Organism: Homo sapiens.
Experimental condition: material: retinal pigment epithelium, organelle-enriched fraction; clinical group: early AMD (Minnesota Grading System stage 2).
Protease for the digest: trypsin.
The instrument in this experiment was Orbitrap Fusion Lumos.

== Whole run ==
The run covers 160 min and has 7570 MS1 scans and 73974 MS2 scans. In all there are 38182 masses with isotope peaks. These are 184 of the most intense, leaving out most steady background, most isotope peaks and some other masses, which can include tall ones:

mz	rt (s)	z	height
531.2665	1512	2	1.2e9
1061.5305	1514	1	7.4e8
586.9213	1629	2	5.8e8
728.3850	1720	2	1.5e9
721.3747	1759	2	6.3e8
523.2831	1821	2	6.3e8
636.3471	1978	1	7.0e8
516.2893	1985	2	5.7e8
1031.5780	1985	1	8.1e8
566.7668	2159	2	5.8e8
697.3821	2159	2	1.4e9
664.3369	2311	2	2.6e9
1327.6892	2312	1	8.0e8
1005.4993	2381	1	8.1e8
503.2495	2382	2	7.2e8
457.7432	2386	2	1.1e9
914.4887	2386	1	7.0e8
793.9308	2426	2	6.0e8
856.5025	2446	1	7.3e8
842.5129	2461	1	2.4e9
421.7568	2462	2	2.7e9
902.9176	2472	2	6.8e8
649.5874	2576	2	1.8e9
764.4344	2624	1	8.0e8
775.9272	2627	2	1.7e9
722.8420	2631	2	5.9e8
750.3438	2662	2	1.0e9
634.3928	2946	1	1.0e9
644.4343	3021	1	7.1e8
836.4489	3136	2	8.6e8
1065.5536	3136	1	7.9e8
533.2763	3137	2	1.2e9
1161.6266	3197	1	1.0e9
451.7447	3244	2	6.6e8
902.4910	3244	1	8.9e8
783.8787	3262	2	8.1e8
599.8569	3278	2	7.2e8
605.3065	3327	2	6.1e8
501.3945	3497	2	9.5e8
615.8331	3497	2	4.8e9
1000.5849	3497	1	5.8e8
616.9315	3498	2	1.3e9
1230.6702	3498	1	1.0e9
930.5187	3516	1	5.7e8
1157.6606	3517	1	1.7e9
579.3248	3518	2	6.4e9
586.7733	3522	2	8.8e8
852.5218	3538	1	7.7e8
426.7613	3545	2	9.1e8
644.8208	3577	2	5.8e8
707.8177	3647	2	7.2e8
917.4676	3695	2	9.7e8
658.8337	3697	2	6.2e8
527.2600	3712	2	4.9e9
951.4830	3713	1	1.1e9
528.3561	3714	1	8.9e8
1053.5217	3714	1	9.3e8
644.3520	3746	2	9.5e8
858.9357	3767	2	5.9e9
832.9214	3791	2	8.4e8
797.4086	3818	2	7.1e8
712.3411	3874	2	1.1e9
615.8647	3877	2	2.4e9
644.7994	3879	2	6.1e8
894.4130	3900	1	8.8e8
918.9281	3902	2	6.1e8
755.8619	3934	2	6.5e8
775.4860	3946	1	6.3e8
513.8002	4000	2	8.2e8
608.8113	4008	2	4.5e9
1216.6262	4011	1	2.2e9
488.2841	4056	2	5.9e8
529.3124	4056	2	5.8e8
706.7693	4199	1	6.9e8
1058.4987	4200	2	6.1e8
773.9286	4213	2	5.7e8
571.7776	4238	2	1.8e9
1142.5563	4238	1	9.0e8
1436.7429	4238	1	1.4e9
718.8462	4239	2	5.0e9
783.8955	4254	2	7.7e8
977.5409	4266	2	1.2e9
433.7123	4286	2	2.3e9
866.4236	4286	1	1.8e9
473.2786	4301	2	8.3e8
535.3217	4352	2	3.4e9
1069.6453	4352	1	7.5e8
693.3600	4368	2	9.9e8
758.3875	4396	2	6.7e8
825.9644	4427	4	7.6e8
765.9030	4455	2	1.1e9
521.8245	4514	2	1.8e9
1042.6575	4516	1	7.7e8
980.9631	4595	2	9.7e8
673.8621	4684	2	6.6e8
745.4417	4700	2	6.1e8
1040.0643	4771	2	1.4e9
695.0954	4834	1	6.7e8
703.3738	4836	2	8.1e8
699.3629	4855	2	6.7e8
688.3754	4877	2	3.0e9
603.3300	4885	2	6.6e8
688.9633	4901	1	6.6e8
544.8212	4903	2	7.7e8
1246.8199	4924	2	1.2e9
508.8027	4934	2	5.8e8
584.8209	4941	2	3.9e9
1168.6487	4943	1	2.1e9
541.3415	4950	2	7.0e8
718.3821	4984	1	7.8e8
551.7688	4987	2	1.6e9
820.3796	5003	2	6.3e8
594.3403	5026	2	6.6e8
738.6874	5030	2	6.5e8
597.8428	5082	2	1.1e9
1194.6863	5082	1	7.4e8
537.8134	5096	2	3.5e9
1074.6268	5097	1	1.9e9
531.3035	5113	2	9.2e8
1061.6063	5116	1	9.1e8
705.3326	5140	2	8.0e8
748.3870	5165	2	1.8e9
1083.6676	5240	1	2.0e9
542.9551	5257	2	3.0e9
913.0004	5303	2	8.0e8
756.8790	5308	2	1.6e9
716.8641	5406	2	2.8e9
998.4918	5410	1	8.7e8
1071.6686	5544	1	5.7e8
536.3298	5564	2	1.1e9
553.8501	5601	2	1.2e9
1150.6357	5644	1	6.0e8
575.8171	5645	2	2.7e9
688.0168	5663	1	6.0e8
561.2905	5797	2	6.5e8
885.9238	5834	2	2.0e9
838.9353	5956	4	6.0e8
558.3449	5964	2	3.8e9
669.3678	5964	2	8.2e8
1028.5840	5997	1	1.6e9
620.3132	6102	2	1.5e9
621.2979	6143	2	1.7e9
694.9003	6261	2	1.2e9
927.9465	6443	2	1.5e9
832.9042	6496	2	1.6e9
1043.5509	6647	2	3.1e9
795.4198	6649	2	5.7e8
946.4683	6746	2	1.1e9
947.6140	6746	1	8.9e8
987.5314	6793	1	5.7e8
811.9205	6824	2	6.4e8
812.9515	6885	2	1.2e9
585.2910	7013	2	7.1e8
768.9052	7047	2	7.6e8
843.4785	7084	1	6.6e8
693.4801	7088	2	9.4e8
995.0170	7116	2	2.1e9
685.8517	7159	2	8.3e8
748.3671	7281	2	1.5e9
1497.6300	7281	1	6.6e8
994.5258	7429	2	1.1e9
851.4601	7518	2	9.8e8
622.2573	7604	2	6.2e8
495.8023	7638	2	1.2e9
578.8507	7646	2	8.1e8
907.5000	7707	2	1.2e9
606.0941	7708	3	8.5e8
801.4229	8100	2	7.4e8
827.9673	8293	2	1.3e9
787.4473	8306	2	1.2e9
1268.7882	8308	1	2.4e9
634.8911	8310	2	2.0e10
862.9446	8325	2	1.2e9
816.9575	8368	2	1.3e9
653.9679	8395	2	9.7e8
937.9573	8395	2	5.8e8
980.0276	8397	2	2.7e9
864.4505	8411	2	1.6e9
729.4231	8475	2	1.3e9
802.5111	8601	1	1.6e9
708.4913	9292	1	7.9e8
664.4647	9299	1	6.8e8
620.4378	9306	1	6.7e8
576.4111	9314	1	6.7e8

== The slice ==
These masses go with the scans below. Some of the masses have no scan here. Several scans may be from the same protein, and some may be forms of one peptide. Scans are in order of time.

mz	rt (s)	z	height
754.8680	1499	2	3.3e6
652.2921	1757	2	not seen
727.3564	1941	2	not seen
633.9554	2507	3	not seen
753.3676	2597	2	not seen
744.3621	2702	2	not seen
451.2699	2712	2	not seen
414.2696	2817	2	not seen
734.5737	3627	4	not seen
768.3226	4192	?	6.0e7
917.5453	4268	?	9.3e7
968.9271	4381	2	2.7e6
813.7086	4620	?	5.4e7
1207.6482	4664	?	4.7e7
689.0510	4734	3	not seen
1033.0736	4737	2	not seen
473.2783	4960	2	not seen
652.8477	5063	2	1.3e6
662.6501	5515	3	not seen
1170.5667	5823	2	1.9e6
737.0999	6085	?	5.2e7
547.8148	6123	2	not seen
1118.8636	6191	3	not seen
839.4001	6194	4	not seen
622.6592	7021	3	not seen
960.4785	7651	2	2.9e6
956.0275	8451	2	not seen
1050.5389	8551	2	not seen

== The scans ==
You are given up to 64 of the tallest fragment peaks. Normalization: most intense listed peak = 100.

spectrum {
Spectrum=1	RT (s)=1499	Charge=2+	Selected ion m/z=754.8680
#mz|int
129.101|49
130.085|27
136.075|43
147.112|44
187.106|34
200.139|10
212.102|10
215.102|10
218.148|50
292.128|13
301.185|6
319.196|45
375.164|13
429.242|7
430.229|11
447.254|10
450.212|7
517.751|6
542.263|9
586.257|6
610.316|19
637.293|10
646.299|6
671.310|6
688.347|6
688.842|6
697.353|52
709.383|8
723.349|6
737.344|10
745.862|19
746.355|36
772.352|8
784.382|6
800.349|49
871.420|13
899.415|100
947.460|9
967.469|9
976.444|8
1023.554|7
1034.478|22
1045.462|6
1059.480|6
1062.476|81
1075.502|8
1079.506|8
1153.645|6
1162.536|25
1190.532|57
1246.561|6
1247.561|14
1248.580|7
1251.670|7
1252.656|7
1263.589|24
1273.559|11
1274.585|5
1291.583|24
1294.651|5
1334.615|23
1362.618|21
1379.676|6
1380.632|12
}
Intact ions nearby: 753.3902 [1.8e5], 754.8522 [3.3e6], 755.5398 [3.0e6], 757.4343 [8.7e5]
Peaks accounted for: 147.112: y_1; 218.148: y_2; 319.196: y_3; 447.254: y_4; 610.316: y_5; 709.383: y_6; 967.469: y_8; 697.353: y_12^2; 215.102: b_2; 542.263: b_5; 671.310: b_6; 800.349: b_7; 899.415: b_8; 450.212: b_8^2; 1062.476: b_9; 1190.532: b_10; 1291.583: b_11; 646.299: b_11^2; 1362.618: b_12; 129.101: y_1-H2O; 130.085: y_1-NH3; 200.139: y_2-H2O; 301.185: y_3-H2O; 429.242: y_4-H2O; 430.229: y_4-NH3; 688.347: y_12-H2O^2; 688.842: y_12-NH3^2; 1045.462: b_9-NH3; 637.293: b_11-H2O^2; 187.106: a_2; 772.352: a_7; 871.420: a_8; 1034.478: a_9; 1162.536: a_10; 1263.589: a_11; 745.862: prec-H2O^2; 746.355: prec-NH3^2; 292.128: int. YQ; 136.075: imm(Y)
Putative IDs: {"DVGNREEVYQTAK": "near certain"}

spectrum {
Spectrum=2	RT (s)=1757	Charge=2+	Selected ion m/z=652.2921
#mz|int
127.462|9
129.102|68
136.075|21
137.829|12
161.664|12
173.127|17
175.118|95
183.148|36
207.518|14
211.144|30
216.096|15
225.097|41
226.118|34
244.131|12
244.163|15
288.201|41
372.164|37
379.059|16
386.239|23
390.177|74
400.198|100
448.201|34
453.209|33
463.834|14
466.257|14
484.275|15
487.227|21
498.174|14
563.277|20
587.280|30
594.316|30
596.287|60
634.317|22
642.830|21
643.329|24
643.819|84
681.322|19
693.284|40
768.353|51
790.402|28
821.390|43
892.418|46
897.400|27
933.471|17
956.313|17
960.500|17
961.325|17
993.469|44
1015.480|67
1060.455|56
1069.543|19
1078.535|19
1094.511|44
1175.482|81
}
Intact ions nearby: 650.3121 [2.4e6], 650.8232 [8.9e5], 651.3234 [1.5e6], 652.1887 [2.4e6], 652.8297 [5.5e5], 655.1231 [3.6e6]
Peaks accounted for: 175.118: y_1; 453.209: y_3; 681.322: y_5; 768.353: y_6; 897.400: y_7; 1060.455: y_8; 1175.482: y_9; 244.131: b_2; 226.118: b_2-H2O; 136.075: imm(Y)
Putative IDs: {"KDYESLDYDR": "near certain"}

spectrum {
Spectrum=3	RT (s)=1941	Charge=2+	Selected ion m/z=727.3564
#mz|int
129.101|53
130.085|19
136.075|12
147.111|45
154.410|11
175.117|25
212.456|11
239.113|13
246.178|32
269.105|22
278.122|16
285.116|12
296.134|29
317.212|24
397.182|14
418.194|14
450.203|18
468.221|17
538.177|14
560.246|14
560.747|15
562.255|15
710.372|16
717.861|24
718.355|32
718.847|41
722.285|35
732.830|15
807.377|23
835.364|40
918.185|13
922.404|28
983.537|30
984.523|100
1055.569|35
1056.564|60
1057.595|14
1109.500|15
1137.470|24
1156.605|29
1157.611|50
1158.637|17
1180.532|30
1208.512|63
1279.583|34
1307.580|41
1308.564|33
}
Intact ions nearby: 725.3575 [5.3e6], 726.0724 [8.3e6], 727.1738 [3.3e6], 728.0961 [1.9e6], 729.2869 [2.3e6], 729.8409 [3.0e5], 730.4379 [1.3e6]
Peaks accounted for: 147.111: y_1; 246.178: y_2; 317.212: y_3; 562.255: b_4; 722.285: b_5; 835.364: b_6; 418.194: b_6^2; 922.404: b_7; 1137.470: b_9; 1208.512: b_10; 1307.580: b_11; 129.101: y_1-H2O; 130.085: y_1-NH3; 1279.583: y_11-H2O; 560.246: b_9-H2O^2; 560.747: b_9-NH3^2; 807.377: a_6; 1180.532: a_10; 718.355: prec-H2O^2; 718.847: prec-NH3^2
Putative IDs: {"RFEEC[Carbamidomethyl]ISQSAVK": "near certain"}

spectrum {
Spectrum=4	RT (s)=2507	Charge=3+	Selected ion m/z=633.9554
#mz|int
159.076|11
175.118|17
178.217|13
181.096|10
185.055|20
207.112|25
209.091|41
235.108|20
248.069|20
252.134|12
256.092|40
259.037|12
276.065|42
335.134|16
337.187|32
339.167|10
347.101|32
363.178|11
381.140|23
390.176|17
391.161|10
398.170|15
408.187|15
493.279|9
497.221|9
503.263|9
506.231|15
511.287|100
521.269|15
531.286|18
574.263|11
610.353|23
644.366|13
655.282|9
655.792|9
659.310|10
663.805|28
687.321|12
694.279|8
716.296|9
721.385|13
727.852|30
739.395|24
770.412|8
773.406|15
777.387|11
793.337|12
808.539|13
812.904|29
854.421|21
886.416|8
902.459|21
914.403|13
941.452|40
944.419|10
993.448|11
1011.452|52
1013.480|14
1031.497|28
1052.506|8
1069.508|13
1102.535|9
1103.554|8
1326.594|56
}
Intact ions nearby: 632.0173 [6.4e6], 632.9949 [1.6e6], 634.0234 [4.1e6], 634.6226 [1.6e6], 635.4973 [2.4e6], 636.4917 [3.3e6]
Peaks accounted for: 511.287: y_5; 610.353: y_6; 739.395: y_7; 854.421: y_8; 941.452: y_9; 1069.508: y_10; 1326.594: y_12; 663.805: y_12^2; 727.852: y_13^2; 777.387: y_14^2; 812.904: y_15^2; 276.065: b_2; 347.101: b_3; 574.263: b_5; 493.279: y_5-H2O; 721.385: y_7-H2O; 655.282: y_12-NH3^2; 248.069: a_2
Putative IDs: {"DC[Carbamidomethyl]AVKPC[Carbamidomethyl]QSDEVPD[Dehydrated]GIK": "very likely"}

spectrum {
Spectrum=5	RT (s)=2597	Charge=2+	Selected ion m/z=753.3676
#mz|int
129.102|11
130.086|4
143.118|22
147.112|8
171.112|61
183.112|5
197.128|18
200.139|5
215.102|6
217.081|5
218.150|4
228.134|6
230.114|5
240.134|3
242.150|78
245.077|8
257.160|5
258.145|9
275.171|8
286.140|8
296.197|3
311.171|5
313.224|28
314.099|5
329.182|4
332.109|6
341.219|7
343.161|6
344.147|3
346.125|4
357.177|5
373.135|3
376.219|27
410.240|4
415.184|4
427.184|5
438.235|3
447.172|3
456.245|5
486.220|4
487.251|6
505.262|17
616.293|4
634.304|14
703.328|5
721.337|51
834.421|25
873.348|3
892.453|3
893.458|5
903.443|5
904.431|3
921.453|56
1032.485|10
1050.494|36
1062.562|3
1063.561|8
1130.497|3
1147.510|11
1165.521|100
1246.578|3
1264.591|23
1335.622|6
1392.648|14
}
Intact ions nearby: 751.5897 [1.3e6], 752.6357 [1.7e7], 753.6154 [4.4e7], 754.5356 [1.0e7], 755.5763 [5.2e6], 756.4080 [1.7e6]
Peaks accounted for: 147.112: y_1; 275.171: y_2; 376.219: y_3; 505.262: y_4; 634.304: y_5; 721.337: y_6; 834.421: y_7; 921.453: y_8; 1050.494: y_9; 1165.521: y_10; 1264.591: y_11; 1335.622: y_12; 1392.648: y_13; 171.112: b_2; 242.150: b_3; 341.219: b_4; 456.245: b_5; 129.102: y_1-H2O; 130.086: y_1-NH3; 257.160: y_2-H2O; 258.145: y_2-NH3; 487.251: y_4-H2O; 616.293: y_5-H2O; 703.328: y_6-H2O; 903.443: y_8-H2O; 904.431: y_8-NH3; 1032.485: y_9-H2O; 1147.510: y_10-H2O; 1246.578: y_11-H2O; 438.235: b_5-H2O; 143.118: a_2; 313.224: a_4; 215.102: int. VD; 217.081: int. ES; 228.134: int. GAV; 230.114: int. TQ; 245.077: int. DE; 286.140: int. AVD; 314.099: int. DES-H2O; 332.109: int. DES; 343.161: int. GAVD; 344.147: int. VDE; 346.125: int. SEE; 415.184: int. AVDE; 447.172: int. SEET
Putative IDs: {"LGAVDESLSEETQK": "near certain"}

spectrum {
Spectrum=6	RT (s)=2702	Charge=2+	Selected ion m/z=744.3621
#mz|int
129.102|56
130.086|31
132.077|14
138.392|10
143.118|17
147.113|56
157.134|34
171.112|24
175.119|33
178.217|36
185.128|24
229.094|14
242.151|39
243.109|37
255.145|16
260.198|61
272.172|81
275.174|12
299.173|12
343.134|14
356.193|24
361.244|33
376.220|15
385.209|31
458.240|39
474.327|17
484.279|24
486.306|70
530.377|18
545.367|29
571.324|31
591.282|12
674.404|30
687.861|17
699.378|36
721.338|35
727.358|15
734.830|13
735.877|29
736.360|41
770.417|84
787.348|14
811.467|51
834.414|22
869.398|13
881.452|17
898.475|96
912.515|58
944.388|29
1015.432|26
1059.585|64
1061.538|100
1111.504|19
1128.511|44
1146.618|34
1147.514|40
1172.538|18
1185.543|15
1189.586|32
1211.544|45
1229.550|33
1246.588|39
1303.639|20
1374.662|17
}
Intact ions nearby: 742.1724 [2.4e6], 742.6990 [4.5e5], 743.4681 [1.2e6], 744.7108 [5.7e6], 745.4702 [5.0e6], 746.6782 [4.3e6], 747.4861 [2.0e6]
Compared with scan 5, the neutral mass is about 18.01 Da lighter. Recurring here: that scan's b_2, b_3, y_1, y_2, y_3, y_6 and y_7. Shifted by that mass: that scan's y_10 to 1147.514, y_11 to 1246.588, y_13 to 1374.662.
Peaks accounted for: 147.113: y_1; 275.174: y_2; 376.220: y_3; 721.338: y_6; 834.414: y_7; 1147.514: y_10; 1246.588: y_11; 1374.662: y_13; 171.112: b_2; 242.151: b_3; 129.102: y_1-H2O; 130.086: y_1-NH3; 1229.550: y_11-NH3; 143.118: a_2
Putative IDs: {"LGAVD[Dehydrated]ESLSEETQK": "toss-up", "LGAVDES[Dehydrated]LSEETQK": "long shot", "LGAVDE[Dehydrated]SLSEETQK": "long shot"}
Same sequence; the site is what is uncertain.

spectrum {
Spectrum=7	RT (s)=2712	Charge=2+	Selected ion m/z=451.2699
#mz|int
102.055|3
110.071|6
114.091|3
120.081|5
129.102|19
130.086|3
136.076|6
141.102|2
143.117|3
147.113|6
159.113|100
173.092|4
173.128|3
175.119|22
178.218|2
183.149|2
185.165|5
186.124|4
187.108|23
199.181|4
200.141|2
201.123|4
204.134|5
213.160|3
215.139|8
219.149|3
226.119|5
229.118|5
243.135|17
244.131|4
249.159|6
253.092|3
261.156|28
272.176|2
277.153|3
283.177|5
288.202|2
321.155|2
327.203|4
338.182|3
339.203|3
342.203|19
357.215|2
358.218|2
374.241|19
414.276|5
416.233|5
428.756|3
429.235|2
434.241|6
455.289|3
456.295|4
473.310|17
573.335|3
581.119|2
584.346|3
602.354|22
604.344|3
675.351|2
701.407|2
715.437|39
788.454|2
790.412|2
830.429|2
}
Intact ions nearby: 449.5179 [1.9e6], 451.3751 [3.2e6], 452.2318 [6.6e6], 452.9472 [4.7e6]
Peaks accounted for: 147.113: y_1; 261.156: y_2; 374.241: y_3; 473.310: y_4; 602.354: y_5; 715.437: y_6; 358.218: y_6^2; 187.108: b_2; 429.235: b_4; 129.102: y_1-H2O; 130.086: y_1-NH3; 244.131: y_2-NH3; 357.215: y_3-NH3; 584.346: y_5-H2O; 159.113: a_2; 185.165: int. VI-CO; 201.123: int. EV-CO; 213.160: int. VI; 215.139: int. IE-CO; 229.118: int. EV; 243.135: int. IE; 327.203: int. VIN; 342.203: int. VIE; 455.289: int. IEVI; 102.055: imm(E)
Putative IDs: {"SVIEVINK": "near certain"}

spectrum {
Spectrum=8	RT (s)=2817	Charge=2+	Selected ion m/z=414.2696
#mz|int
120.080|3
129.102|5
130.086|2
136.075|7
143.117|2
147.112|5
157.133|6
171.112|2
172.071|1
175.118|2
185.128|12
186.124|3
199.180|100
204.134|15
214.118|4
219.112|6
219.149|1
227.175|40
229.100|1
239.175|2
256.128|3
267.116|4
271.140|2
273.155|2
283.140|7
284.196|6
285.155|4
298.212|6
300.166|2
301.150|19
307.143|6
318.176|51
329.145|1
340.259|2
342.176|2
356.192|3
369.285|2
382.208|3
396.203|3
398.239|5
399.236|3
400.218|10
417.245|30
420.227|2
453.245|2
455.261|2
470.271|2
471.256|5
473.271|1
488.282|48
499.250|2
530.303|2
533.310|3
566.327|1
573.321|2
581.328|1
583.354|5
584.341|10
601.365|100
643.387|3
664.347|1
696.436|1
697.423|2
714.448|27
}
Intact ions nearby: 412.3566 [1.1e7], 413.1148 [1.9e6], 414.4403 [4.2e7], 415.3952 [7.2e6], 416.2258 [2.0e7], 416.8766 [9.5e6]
Peaks accounted for: 147.112: y_1; 204.134: y_2; 318.176: y_3; 417.245: y_4; 488.282: y_5; 601.365: y_6; 714.448: y_7; 227.175: b_2; 340.259: b_3; 129.102: y_1-H2O; 130.086: y_1-NH3; 186.124: y_2-H2O; 300.166: y_3-H2O; 301.150: y_3-NH3; 399.236: y_4-H2O; 400.218: y_4-NH3; 471.256: y_5-NH3; 584.341: y_6-NH3; 697.423: y_7-NH3; 199.180: a_2; 143.117: int. AV-CO; 157.133: int. LA-CO; 171.112: int. AV; 172.071: int. NG; 185.128: int. LA; 214.118: int. VN; 271.140: int. VNG; 284.196: int. LAV; 285.155: int. AVN; 298.212: int. LLA; 342.176: int. AVNG; 398.239: int. LAVN
Putative IDs: {"ILLAVNGK": "near certain"}

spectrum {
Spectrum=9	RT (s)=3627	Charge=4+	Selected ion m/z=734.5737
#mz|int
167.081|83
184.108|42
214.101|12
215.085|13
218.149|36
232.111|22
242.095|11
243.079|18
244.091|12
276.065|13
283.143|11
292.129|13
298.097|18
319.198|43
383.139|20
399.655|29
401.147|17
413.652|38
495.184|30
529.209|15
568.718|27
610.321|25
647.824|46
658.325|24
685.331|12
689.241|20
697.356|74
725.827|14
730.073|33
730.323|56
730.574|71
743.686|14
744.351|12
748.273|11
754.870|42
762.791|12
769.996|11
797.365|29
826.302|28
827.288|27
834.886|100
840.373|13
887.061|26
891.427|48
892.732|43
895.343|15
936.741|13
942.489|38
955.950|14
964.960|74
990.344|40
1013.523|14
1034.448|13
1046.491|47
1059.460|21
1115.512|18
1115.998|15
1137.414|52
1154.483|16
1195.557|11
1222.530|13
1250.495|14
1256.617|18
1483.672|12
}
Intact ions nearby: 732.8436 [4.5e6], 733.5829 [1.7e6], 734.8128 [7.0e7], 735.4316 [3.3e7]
Relative to scan 1, the neutral mass is about 1426.54 Da heavier. Shared peaks include that scan's y_2, y_3, y_5 and y_12^2.
Peaks accounted for: 218.149: y_2; 319.198: y_3; 610.321: y_5; 647.824: y_11^2; 697.356: y_12^2; 754.870: y_13^2; 834.886: y_14^2; 891.427: y_15^2; 964.960: y_16^2; 1046.491: y_17^2; 743.686: y_18^3; 892.732: y_22^3; 955.950: y_16-H2O^2; 242.095: b_2-H2O; 243.079: b_2-NH3; 401.147: b_4-NH3; 529.209: b_5-H2O; 689.241: b_6-H2O; 826.302: b_7-H2O; 827.288: b_7-NH3; 413.652: b_7-H2O^2; 990.344: b_8-NH3; 495.184: b_8-H2O^2; 1137.414: b_9-NH3; 568.718: b_9-H2O^2; 1250.495: b_10-NH3; 762.791: b_12-H2O^2; 1154.483: b_19-H2O^2; 232.111: a_2; 730.073: prec-H2O^4; 730.323: prec-NH3^4; 276.065: int. C[Carbamidomethyl]D; 292.129: int. YQ; 298.097: int. C[Carbamidomethyl]H; 730.574: prec-NH3^4 13C
Putative IDs: {"QMGTEC[Carbamidomethyl]HYFIC[Carbamidomethyl]DVGNREEVYQTAK": "near certain"}

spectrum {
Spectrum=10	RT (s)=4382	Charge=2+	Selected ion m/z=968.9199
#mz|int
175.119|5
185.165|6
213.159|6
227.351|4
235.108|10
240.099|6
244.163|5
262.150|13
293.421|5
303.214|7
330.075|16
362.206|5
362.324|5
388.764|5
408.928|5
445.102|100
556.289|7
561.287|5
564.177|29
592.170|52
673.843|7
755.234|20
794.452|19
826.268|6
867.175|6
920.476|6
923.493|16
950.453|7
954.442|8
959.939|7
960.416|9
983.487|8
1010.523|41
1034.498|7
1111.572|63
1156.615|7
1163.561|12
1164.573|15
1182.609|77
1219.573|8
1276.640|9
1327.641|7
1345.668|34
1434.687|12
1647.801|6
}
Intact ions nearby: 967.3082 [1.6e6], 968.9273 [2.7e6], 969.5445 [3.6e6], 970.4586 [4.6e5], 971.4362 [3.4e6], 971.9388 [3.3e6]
Peaks accounted for: 303.214: y_2; 794.452: y_6; 923.493: y_7; 1010.523: y_8; 1111.572: y_9; 556.289: y_9^2; 1182.609: y_10; 1345.668: y_11; 330.075: b_3; 445.102: b_4; 592.170: b_5; 755.234: b_6; 826.268: b_7; 564.177: a_5; 960.416: prec-NH3^2; 235.108: int. YA
Putative IDs: {"C[Pyro-carbamidomethyl]GEDFYATSETNYIRK": "likely"}

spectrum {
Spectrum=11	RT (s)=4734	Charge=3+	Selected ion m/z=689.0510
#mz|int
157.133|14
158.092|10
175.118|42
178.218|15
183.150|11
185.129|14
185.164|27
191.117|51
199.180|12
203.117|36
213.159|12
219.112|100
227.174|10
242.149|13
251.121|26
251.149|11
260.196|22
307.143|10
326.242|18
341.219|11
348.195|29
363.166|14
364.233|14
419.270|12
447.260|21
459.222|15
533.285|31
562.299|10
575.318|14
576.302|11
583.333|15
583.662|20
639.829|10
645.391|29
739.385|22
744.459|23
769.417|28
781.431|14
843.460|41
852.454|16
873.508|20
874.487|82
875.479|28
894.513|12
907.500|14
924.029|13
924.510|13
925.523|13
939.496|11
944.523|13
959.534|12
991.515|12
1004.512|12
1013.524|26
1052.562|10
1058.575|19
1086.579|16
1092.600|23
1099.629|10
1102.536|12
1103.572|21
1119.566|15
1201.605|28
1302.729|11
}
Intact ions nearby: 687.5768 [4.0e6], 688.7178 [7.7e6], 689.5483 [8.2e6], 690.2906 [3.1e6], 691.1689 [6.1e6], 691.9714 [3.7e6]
Peaks accounted for: 260.196: y_2; 645.391: y_6; 744.459: y_7; 873.508: y_8; 944.523: y_9; 1058.575: y_10; 769.417: y_14^2; 874.487: y_16^2; 924.029: y_17^2; 959.534: y_18^2; 219.112: b_2; 739.385: b_14^2; 191.117: a_2; 341.219: int. NLI; 562.299: int. PLHVD
Putative IDs: {"FAVPLHVDKNAEVGTNLIK": "near certain"}

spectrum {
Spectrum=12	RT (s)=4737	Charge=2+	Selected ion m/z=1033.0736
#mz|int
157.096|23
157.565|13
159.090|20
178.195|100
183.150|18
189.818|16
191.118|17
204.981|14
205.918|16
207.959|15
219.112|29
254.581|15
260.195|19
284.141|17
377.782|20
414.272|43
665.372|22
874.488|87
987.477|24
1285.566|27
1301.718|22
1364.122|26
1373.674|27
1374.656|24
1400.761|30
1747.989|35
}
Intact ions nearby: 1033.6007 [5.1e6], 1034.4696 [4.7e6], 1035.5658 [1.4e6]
Same neutral mass as scan 11, in a different charge state and at about the same time. The peaks in common include that scan's b_2, y_2 and y_16^2.
Peaks accounted for: 260.195: y_2; 1301.718: y_12; 1400.761: y_13; 1747.989: y_16; 874.488: y_16^2; 219.112: b_2; 665.372: b_6; 191.118: a_2
Putative IDs: {"FAVPLHVDKNAEVGTNLIK": "very likely"}

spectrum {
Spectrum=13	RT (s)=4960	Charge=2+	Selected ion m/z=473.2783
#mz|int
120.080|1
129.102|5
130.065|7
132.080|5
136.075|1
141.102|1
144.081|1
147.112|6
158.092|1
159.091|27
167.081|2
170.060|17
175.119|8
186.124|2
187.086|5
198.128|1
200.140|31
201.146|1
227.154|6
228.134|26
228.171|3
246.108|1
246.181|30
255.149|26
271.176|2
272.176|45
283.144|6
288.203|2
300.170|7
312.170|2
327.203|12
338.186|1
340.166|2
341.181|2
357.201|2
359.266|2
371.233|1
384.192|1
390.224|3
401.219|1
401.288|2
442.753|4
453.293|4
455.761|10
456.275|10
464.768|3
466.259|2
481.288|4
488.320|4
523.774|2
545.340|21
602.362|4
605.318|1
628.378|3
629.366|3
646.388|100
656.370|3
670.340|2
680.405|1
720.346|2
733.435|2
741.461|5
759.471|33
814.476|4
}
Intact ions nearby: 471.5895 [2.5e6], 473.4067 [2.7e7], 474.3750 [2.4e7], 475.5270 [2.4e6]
Peaks accounted for: 147.112: y_1; 646.388: y_5; 759.471: y_6; 300.170: b_2; 129.102: y_1-H2O; 628.378: y_5-H2O; 629.366: y_5-NH3; 741.461: y_6-H2O; 371.233: y_6-H2O^2; 272.176: a_2; 464.768: prec-NH3^2; 200.140: int. LN-CO; 228.134: int. LN; 159.091: imm(W); 201.146: int. LN-CO 13C
Putative IDs: {"WLNKEKK": "likely"}

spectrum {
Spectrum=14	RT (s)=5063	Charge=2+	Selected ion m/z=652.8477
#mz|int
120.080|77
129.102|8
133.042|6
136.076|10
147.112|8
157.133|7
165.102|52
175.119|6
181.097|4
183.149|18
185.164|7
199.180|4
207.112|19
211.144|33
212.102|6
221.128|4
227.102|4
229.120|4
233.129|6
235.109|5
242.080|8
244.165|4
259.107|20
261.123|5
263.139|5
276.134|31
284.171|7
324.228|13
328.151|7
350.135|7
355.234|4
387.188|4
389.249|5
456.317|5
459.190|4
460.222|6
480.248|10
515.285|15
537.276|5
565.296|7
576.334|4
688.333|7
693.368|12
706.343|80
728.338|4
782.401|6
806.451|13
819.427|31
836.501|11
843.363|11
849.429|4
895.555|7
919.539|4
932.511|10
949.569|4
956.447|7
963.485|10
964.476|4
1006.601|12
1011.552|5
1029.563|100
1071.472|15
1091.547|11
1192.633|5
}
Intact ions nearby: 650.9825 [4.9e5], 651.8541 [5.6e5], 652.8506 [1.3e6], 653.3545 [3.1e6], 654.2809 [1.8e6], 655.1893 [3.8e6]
Peaks accounted for: 147.112: y_1; 480.248: y_4; 706.343: y_6; 819.427: y_7; 932.511: y_8; 1029.563: y_9; 515.285: y_9^2; 276.134: b_2; 129.102: y_1-H2O; 688.333: y_6-H2O; 1011.552: y_9-H2O; 259.107: b_2-NH3; 183.149: int. PL-CO; 211.144: int. PL; 227.102: int. PE; 324.228: int. PLL; 328.151: int. PET; 459.190: int. PETM; 120.080: imm(F)
Putative IDs: {"FQPLLPETMTK": "near certain"}

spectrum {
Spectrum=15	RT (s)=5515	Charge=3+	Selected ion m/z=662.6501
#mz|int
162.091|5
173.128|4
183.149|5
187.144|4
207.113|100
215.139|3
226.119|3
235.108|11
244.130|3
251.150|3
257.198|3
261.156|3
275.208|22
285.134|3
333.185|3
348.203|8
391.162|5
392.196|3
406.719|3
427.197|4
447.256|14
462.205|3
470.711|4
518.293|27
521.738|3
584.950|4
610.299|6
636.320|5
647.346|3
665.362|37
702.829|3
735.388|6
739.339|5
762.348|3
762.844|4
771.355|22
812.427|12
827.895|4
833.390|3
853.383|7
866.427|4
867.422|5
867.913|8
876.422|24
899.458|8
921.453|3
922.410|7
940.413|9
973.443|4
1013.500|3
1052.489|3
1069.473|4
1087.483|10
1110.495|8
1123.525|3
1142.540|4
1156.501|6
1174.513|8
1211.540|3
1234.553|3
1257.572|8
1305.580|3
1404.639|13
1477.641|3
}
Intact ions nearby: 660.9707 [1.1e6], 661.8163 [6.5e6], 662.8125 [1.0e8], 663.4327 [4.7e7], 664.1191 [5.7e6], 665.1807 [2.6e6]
Peaks accounted for: 275.208: y_2; 447.256: y_4; 518.293: y_5; 665.362: y_6; 333.185: y_6^2; 812.427: y_7; 406.719: y_7^2; 899.458: y_8; 1013.500: y_9; 1142.540: y_10; 1257.572: y_11; 1404.639: y_12; 702.829: y_12^2; 771.355: y_13^2; 827.895: y_14^2; 876.422: y_15^2; 235.108: b_2; 973.443: b_8; 1087.483: b_9; 1174.513: b_10; 257.198: y_2-H2O; 647.346: y_6-H2O; 762.348: y_13-H2O^2; 762.844: y_13-NH3^2; 867.422: y_15-H2O^2; 867.913: y_15-NH3^2; 1069.473: b_9-H2O; 1156.501: b_10-H2O; 207.113: a_2; 244.130: int. DK; 251.150: int. LH; 285.134: int. HF; 348.203: int. PLH; 391.162: int. FAGD; 610.299: int. PLHFD; 739.339: int. PLHFDE
Putative IDs: {"SFPLHFDENSFFAGDKK": "near certain"}

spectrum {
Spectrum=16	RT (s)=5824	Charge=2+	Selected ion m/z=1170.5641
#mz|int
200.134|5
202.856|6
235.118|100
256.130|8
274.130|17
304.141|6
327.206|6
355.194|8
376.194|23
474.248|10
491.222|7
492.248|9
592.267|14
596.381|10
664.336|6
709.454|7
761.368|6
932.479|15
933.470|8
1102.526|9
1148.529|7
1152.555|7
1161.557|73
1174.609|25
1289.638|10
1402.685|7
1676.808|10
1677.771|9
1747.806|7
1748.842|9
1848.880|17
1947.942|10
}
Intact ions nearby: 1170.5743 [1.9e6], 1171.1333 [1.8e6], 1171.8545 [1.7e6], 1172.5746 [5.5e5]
Peaks accounted for: 376.194: y_3; 491.222: y_4; 592.267: y_5; 932.479: y_8; 1174.609: y_10; 1289.638: y_11; 1676.808: y_14; 1747.806: y_15; 1848.880: y_16; 1947.942: y_17; 235.118: b_2; 492.248: b_5; 664.336: b_7; 1748.842: b_16; 304.141: b_3-H2O; 474.248: b_5-H2O; 1148.529: b_11-H2O; 1161.557: prec-H2O^2; 256.130: int. PSA; 355.194: int. PSAV
Putative IDs: {"HPSAVTAC[Carbamidomethyl]NLDLENLITDSNR": "near certain"}

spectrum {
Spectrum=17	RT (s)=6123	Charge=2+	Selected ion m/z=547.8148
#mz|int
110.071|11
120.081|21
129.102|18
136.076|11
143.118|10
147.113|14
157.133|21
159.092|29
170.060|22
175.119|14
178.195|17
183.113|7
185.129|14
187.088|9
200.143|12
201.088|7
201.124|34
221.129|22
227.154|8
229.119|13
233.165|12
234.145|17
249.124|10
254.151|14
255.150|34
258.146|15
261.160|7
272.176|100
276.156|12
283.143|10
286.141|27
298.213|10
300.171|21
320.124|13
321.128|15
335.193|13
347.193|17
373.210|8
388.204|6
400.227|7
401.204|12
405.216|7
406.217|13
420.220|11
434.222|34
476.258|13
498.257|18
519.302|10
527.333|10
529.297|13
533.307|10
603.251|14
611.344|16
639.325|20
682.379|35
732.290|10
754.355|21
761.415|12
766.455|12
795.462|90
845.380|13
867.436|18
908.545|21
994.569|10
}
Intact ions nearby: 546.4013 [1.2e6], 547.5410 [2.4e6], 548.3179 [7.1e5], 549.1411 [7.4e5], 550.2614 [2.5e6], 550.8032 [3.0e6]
Peaks accounted for: 147.113: y_1; 234.145: y_2; 335.193: y_3; 498.257: y_4; 611.344: y_5; 682.379: y_6; 795.462: y_7; 908.545: y_8; 300.171: b_2; 129.102: y_1-H2O; 272.176: a_2; 298.213: int. IIA; 136.076: imm(Y); 159.092: imm(W)
Putative IDs: {"WIIALYTSK": "near certain"}

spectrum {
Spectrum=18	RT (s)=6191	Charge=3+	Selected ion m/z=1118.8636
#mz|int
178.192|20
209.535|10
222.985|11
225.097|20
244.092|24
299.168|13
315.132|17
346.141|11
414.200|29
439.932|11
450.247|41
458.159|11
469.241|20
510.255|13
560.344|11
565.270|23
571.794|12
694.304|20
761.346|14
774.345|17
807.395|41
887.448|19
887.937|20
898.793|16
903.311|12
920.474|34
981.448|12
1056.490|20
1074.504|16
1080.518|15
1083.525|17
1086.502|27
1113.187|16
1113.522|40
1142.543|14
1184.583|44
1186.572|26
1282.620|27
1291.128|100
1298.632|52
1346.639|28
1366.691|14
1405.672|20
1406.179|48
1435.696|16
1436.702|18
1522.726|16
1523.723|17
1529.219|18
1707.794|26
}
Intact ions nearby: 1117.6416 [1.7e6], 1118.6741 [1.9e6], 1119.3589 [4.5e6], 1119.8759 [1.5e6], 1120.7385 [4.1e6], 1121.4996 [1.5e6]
Peaks accounted for: 450.247: y_3; 565.270: y_4; 694.304: y_5; 807.395: y_6; 920.474: y_7; 1184.583: y_9; 1298.632: y_10; 1435.696: y_11; 1522.726: y_12; 1707.794: y_14; 1142.543: y_18^2; 1291.128: y_21^2; 1405.672: y_23^2; 299.168: b_3; 414.200: b_4; 774.345: b_7; 1282.620: y_21-NH3^2; 1346.639: y_22-NH3^2; 1113.187: prec-NH3^3; 225.097: int. SH; 244.092: int. QD; 1113.522: prec-NH3^3 13C; 1406.179: y_23^2 13C; 1436.702: y_11 13C; 1523.723: y_12 13C
Putative IDs: {"VAQDMTQPLSHYYINASHNTYLIEDQFR": "near certain"}

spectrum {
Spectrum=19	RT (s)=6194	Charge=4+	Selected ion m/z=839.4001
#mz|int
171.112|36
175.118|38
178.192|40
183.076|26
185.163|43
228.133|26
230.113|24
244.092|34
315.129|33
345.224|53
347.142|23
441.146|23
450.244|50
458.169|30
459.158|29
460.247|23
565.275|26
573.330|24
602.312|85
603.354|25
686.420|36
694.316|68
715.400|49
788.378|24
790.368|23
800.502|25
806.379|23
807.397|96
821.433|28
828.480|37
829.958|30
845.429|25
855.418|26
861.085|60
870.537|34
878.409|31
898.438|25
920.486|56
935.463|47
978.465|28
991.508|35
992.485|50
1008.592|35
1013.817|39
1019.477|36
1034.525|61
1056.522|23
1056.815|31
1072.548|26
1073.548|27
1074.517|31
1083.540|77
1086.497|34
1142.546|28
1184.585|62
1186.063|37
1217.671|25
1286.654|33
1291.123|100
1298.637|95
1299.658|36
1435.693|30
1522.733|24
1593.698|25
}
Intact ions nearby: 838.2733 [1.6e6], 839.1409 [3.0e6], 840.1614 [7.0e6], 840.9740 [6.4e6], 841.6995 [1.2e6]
Same neutral mass as scan 18, at another charge and at about the same time. Recurring here: that scan's y_6, y_7, y_9, y_10, y_11, y_12, y_18^2 and y_21^2.
Peaks accounted for: 175.118: y_1; 450.244: y_3; 565.275: y_4; 694.316: y_5; 807.397: y_6; 920.486: y_7; 1083.540: y_8; 1184.585: y_9; 1298.637: y_10; 1435.693: y_11; 1522.733: y_12; 992.485: y_16^2; 1142.546: y_18^2; 1186.063: y_19^2; 1291.123: y_21^2; 861.085: y_21^3; 1019.477: y_25^3; 171.112: b_2; 790.368: y_6-NH3; 788.378: y_13-H2O^2; 228.133: int. IN; 230.113: int. TQ; 244.092: int. QD; 315.129: int. AQD
Putative IDs: {"VAQDMTQPLSHYYINASHNTYLIEDQFR": "near certain"}

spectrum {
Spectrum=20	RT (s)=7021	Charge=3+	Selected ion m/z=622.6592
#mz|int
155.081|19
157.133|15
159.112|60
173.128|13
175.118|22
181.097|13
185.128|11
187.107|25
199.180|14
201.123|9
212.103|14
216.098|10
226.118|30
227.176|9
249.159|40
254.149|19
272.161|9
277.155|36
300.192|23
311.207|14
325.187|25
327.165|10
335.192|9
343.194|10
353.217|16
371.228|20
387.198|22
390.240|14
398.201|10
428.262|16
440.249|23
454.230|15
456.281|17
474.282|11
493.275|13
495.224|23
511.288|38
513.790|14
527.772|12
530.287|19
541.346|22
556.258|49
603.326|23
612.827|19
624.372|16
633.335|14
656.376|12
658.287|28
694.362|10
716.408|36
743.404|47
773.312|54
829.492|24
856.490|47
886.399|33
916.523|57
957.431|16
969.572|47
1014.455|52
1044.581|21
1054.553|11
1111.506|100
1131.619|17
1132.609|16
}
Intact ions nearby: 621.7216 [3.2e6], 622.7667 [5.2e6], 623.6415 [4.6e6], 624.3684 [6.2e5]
Peaks accounted for: 335.192: y_3; 495.224: y_4; 658.287: y_5; 773.312: y_6; 886.399: y_7; 957.431: y_8; 1014.455: y_9; 1111.506: y_10; 556.258: y_10^2; 187.107: b_2; 300.192: b_3; 371.228: b_4; 353.217: b_4-H2O; 624.372: b_7-H2O; 159.112: a_2; 226.118: int. PGA; 254.149: int. ALS-H2O; 272.161: int. ALS; 454.230: int. PGAID
Putative IDs: {"SVLALSAIPGAIDYC[Carbamidomethyl]TSK": "near certain"}

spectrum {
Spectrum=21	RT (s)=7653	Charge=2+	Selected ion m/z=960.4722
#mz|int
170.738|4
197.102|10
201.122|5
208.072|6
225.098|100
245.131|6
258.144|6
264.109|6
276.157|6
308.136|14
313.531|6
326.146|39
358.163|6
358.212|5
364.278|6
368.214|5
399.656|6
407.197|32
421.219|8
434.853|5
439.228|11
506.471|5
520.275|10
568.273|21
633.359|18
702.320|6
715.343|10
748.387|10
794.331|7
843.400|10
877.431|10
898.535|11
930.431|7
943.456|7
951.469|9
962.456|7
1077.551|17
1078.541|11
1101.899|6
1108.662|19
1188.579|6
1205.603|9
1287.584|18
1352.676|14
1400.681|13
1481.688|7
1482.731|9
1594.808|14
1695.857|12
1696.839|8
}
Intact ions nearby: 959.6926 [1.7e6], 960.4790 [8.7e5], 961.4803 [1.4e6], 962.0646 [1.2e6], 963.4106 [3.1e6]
Peaks accounted for: 276.157: y_2; 407.197: y_3; 520.275: y_4; 633.359: y_5; 748.387: y_6; 877.431: y_7; 1077.551: y_9; 1205.603: y_10; 1352.676: y_11; 1594.808: y_13; 1695.857: y_14; 225.098: b_2; 326.146: b_3; 439.228: b_4; 568.273: b_5; 715.343: b_6; 843.400: b_7; 930.431: b_8; 1287.584: b_11; 1400.681: b_12; 258.144: y_2-H2O; 1188.579: y_10-NH3; 308.136: b_3-H2O; 421.219: b_4-H2O; 197.102: a_2; 951.469: prec-H2O^2; 201.122: int. SL; 245.131: int. IM; 358.163: int. LED
Putative IDs: {"SHTLEFQSLEDLIMEK": "near certain"}

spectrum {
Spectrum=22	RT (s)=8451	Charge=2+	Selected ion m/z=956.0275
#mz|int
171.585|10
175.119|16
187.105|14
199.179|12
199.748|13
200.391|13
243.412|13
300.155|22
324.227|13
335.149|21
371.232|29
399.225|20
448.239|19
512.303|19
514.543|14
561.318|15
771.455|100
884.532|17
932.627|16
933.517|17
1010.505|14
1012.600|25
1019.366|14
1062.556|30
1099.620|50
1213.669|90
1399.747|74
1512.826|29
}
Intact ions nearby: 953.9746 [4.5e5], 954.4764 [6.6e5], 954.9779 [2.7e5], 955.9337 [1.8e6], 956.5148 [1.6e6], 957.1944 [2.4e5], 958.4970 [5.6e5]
Peaks accounted for: 175.119: y_1; 335.149: y_2; 448.239: y_3; 561.318: y_4; 771.455: y_6; 884.532: y_7; 1012.600: y_8; 1099.620: y_9; 1213.669: y_10; 1399.747: y_11; 1512.826: y_12; 300.155: b_3; 399.225: b_4; 512.303: b_5; 1010.505: b_9-NH3; 324.227: int. IPL
Putative IDs: {"LADVLWNSQIPLLIC[Carbamidomethyl]R": "near certain"}

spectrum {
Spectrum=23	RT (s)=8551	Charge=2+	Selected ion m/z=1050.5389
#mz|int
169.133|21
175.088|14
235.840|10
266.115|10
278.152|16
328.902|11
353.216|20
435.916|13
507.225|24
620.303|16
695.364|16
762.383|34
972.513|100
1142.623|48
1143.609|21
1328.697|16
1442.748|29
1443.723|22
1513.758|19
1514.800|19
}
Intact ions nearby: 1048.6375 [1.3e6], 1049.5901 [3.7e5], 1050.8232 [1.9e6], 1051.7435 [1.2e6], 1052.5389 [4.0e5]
Peaks accounted for: 278.152: y_2; 507.225: y_4; 620.303: y_5; 762.383: y_7; 972.513: y_9; 1142.623: y_11; 1328.697: y_12; 1442.748: y_13; 1513.758: y_14; 353.216: int. PIAA
Putative IDs: {"FWGPVANWGLPIAAINDMK": "near certain"}

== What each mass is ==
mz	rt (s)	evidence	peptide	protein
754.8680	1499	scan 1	DVGNREEVYQTAK	DHRS3
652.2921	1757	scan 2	KDYESLDYDR	CLCN6
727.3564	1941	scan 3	RFEEC[Carbamidomethyl]ISQSAVK	MFN2
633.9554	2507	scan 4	DC[Carbamidomethyl]AVKPC[Carbamidomethyl]QSDEVPD[Dehydrated]GIK	ERO1A
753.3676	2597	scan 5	LGAVDESLSEETQK	ERO1A
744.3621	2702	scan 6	LGAVD[Dehydrated]ESLSEETQK (site uncertain)	ERO1A
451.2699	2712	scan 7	SVIEVINK	PLCL1
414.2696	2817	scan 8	ILLAVNGK	PGRMC2
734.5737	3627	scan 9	QMGTEC[Carbamidomethyl]HYFIC[Carbamidomethyl]DVGNREEVYQTAK	DHRS3
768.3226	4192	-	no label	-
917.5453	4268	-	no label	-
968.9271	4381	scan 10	C[Pyro-carbamidomethyl]GEDFYATSETNYIRK (uncertain)	BCO1, if the peptide is right
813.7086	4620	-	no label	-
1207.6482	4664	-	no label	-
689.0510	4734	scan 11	FAVPLHVDKNAEVGTNLIK	BCO1
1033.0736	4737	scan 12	FAVPLHVDKNAEVGTNLIK	BCO1
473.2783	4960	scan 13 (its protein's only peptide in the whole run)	WLNKEKK (uncertain)	IRF2, if the peptide is right (rests on one peptide)
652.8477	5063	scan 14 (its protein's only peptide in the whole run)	FQPLLPETMTK	SELENON (rests on one peptide)
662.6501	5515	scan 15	SFPLHFDENSFFAGDKK	ERO1A
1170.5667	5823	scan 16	HPSAVTAC[Carbamidomethyl]NLDLENLITDSNR	COPG2
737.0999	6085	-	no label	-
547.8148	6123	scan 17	WIIALYTSK	DHRS1
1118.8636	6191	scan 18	VAQDMTQPLSHYYINASHNTYLIEDQFR	PLCL1
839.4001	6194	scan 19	VAQDMTQPLSHYYINASHNTYLIEDQFR	PLCL1
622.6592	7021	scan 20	SVLALSAIPGAIDYC[Carbamidomethyl]TSK	DHRS3
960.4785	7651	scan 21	SHTLEFQSLEDLIMEK	LRATD2
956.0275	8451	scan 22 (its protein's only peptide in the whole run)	LADVLWNSQIPLLIC[Carbamidomethyl]R	NAE1 (rests on one peptide)
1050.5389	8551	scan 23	FWGPVANWGLPIAAINDMK	MPC1

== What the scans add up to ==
- Scans 1, 9 and 20: 3 peptides of Short-chain dehydrogenase/reductase 3 (DHRS3, O75911). These scans cover residues 85-108 and 175-192 of its 302 residues.
- Scans 4, 5, 6 and 15: 3 peptides of ERO1-like protein alpha (ERO1A, Q96HE7). These scans cover residues 98-114, 137-150 and 353-369 of its 468 residues.
- Scans 7, 18 and 19: 2 peptides of Inactive phospholipase C-like protein 1 (PLCL1, Q15111). These scans cover residues 396-423 and 470-477 of its 1095 residues.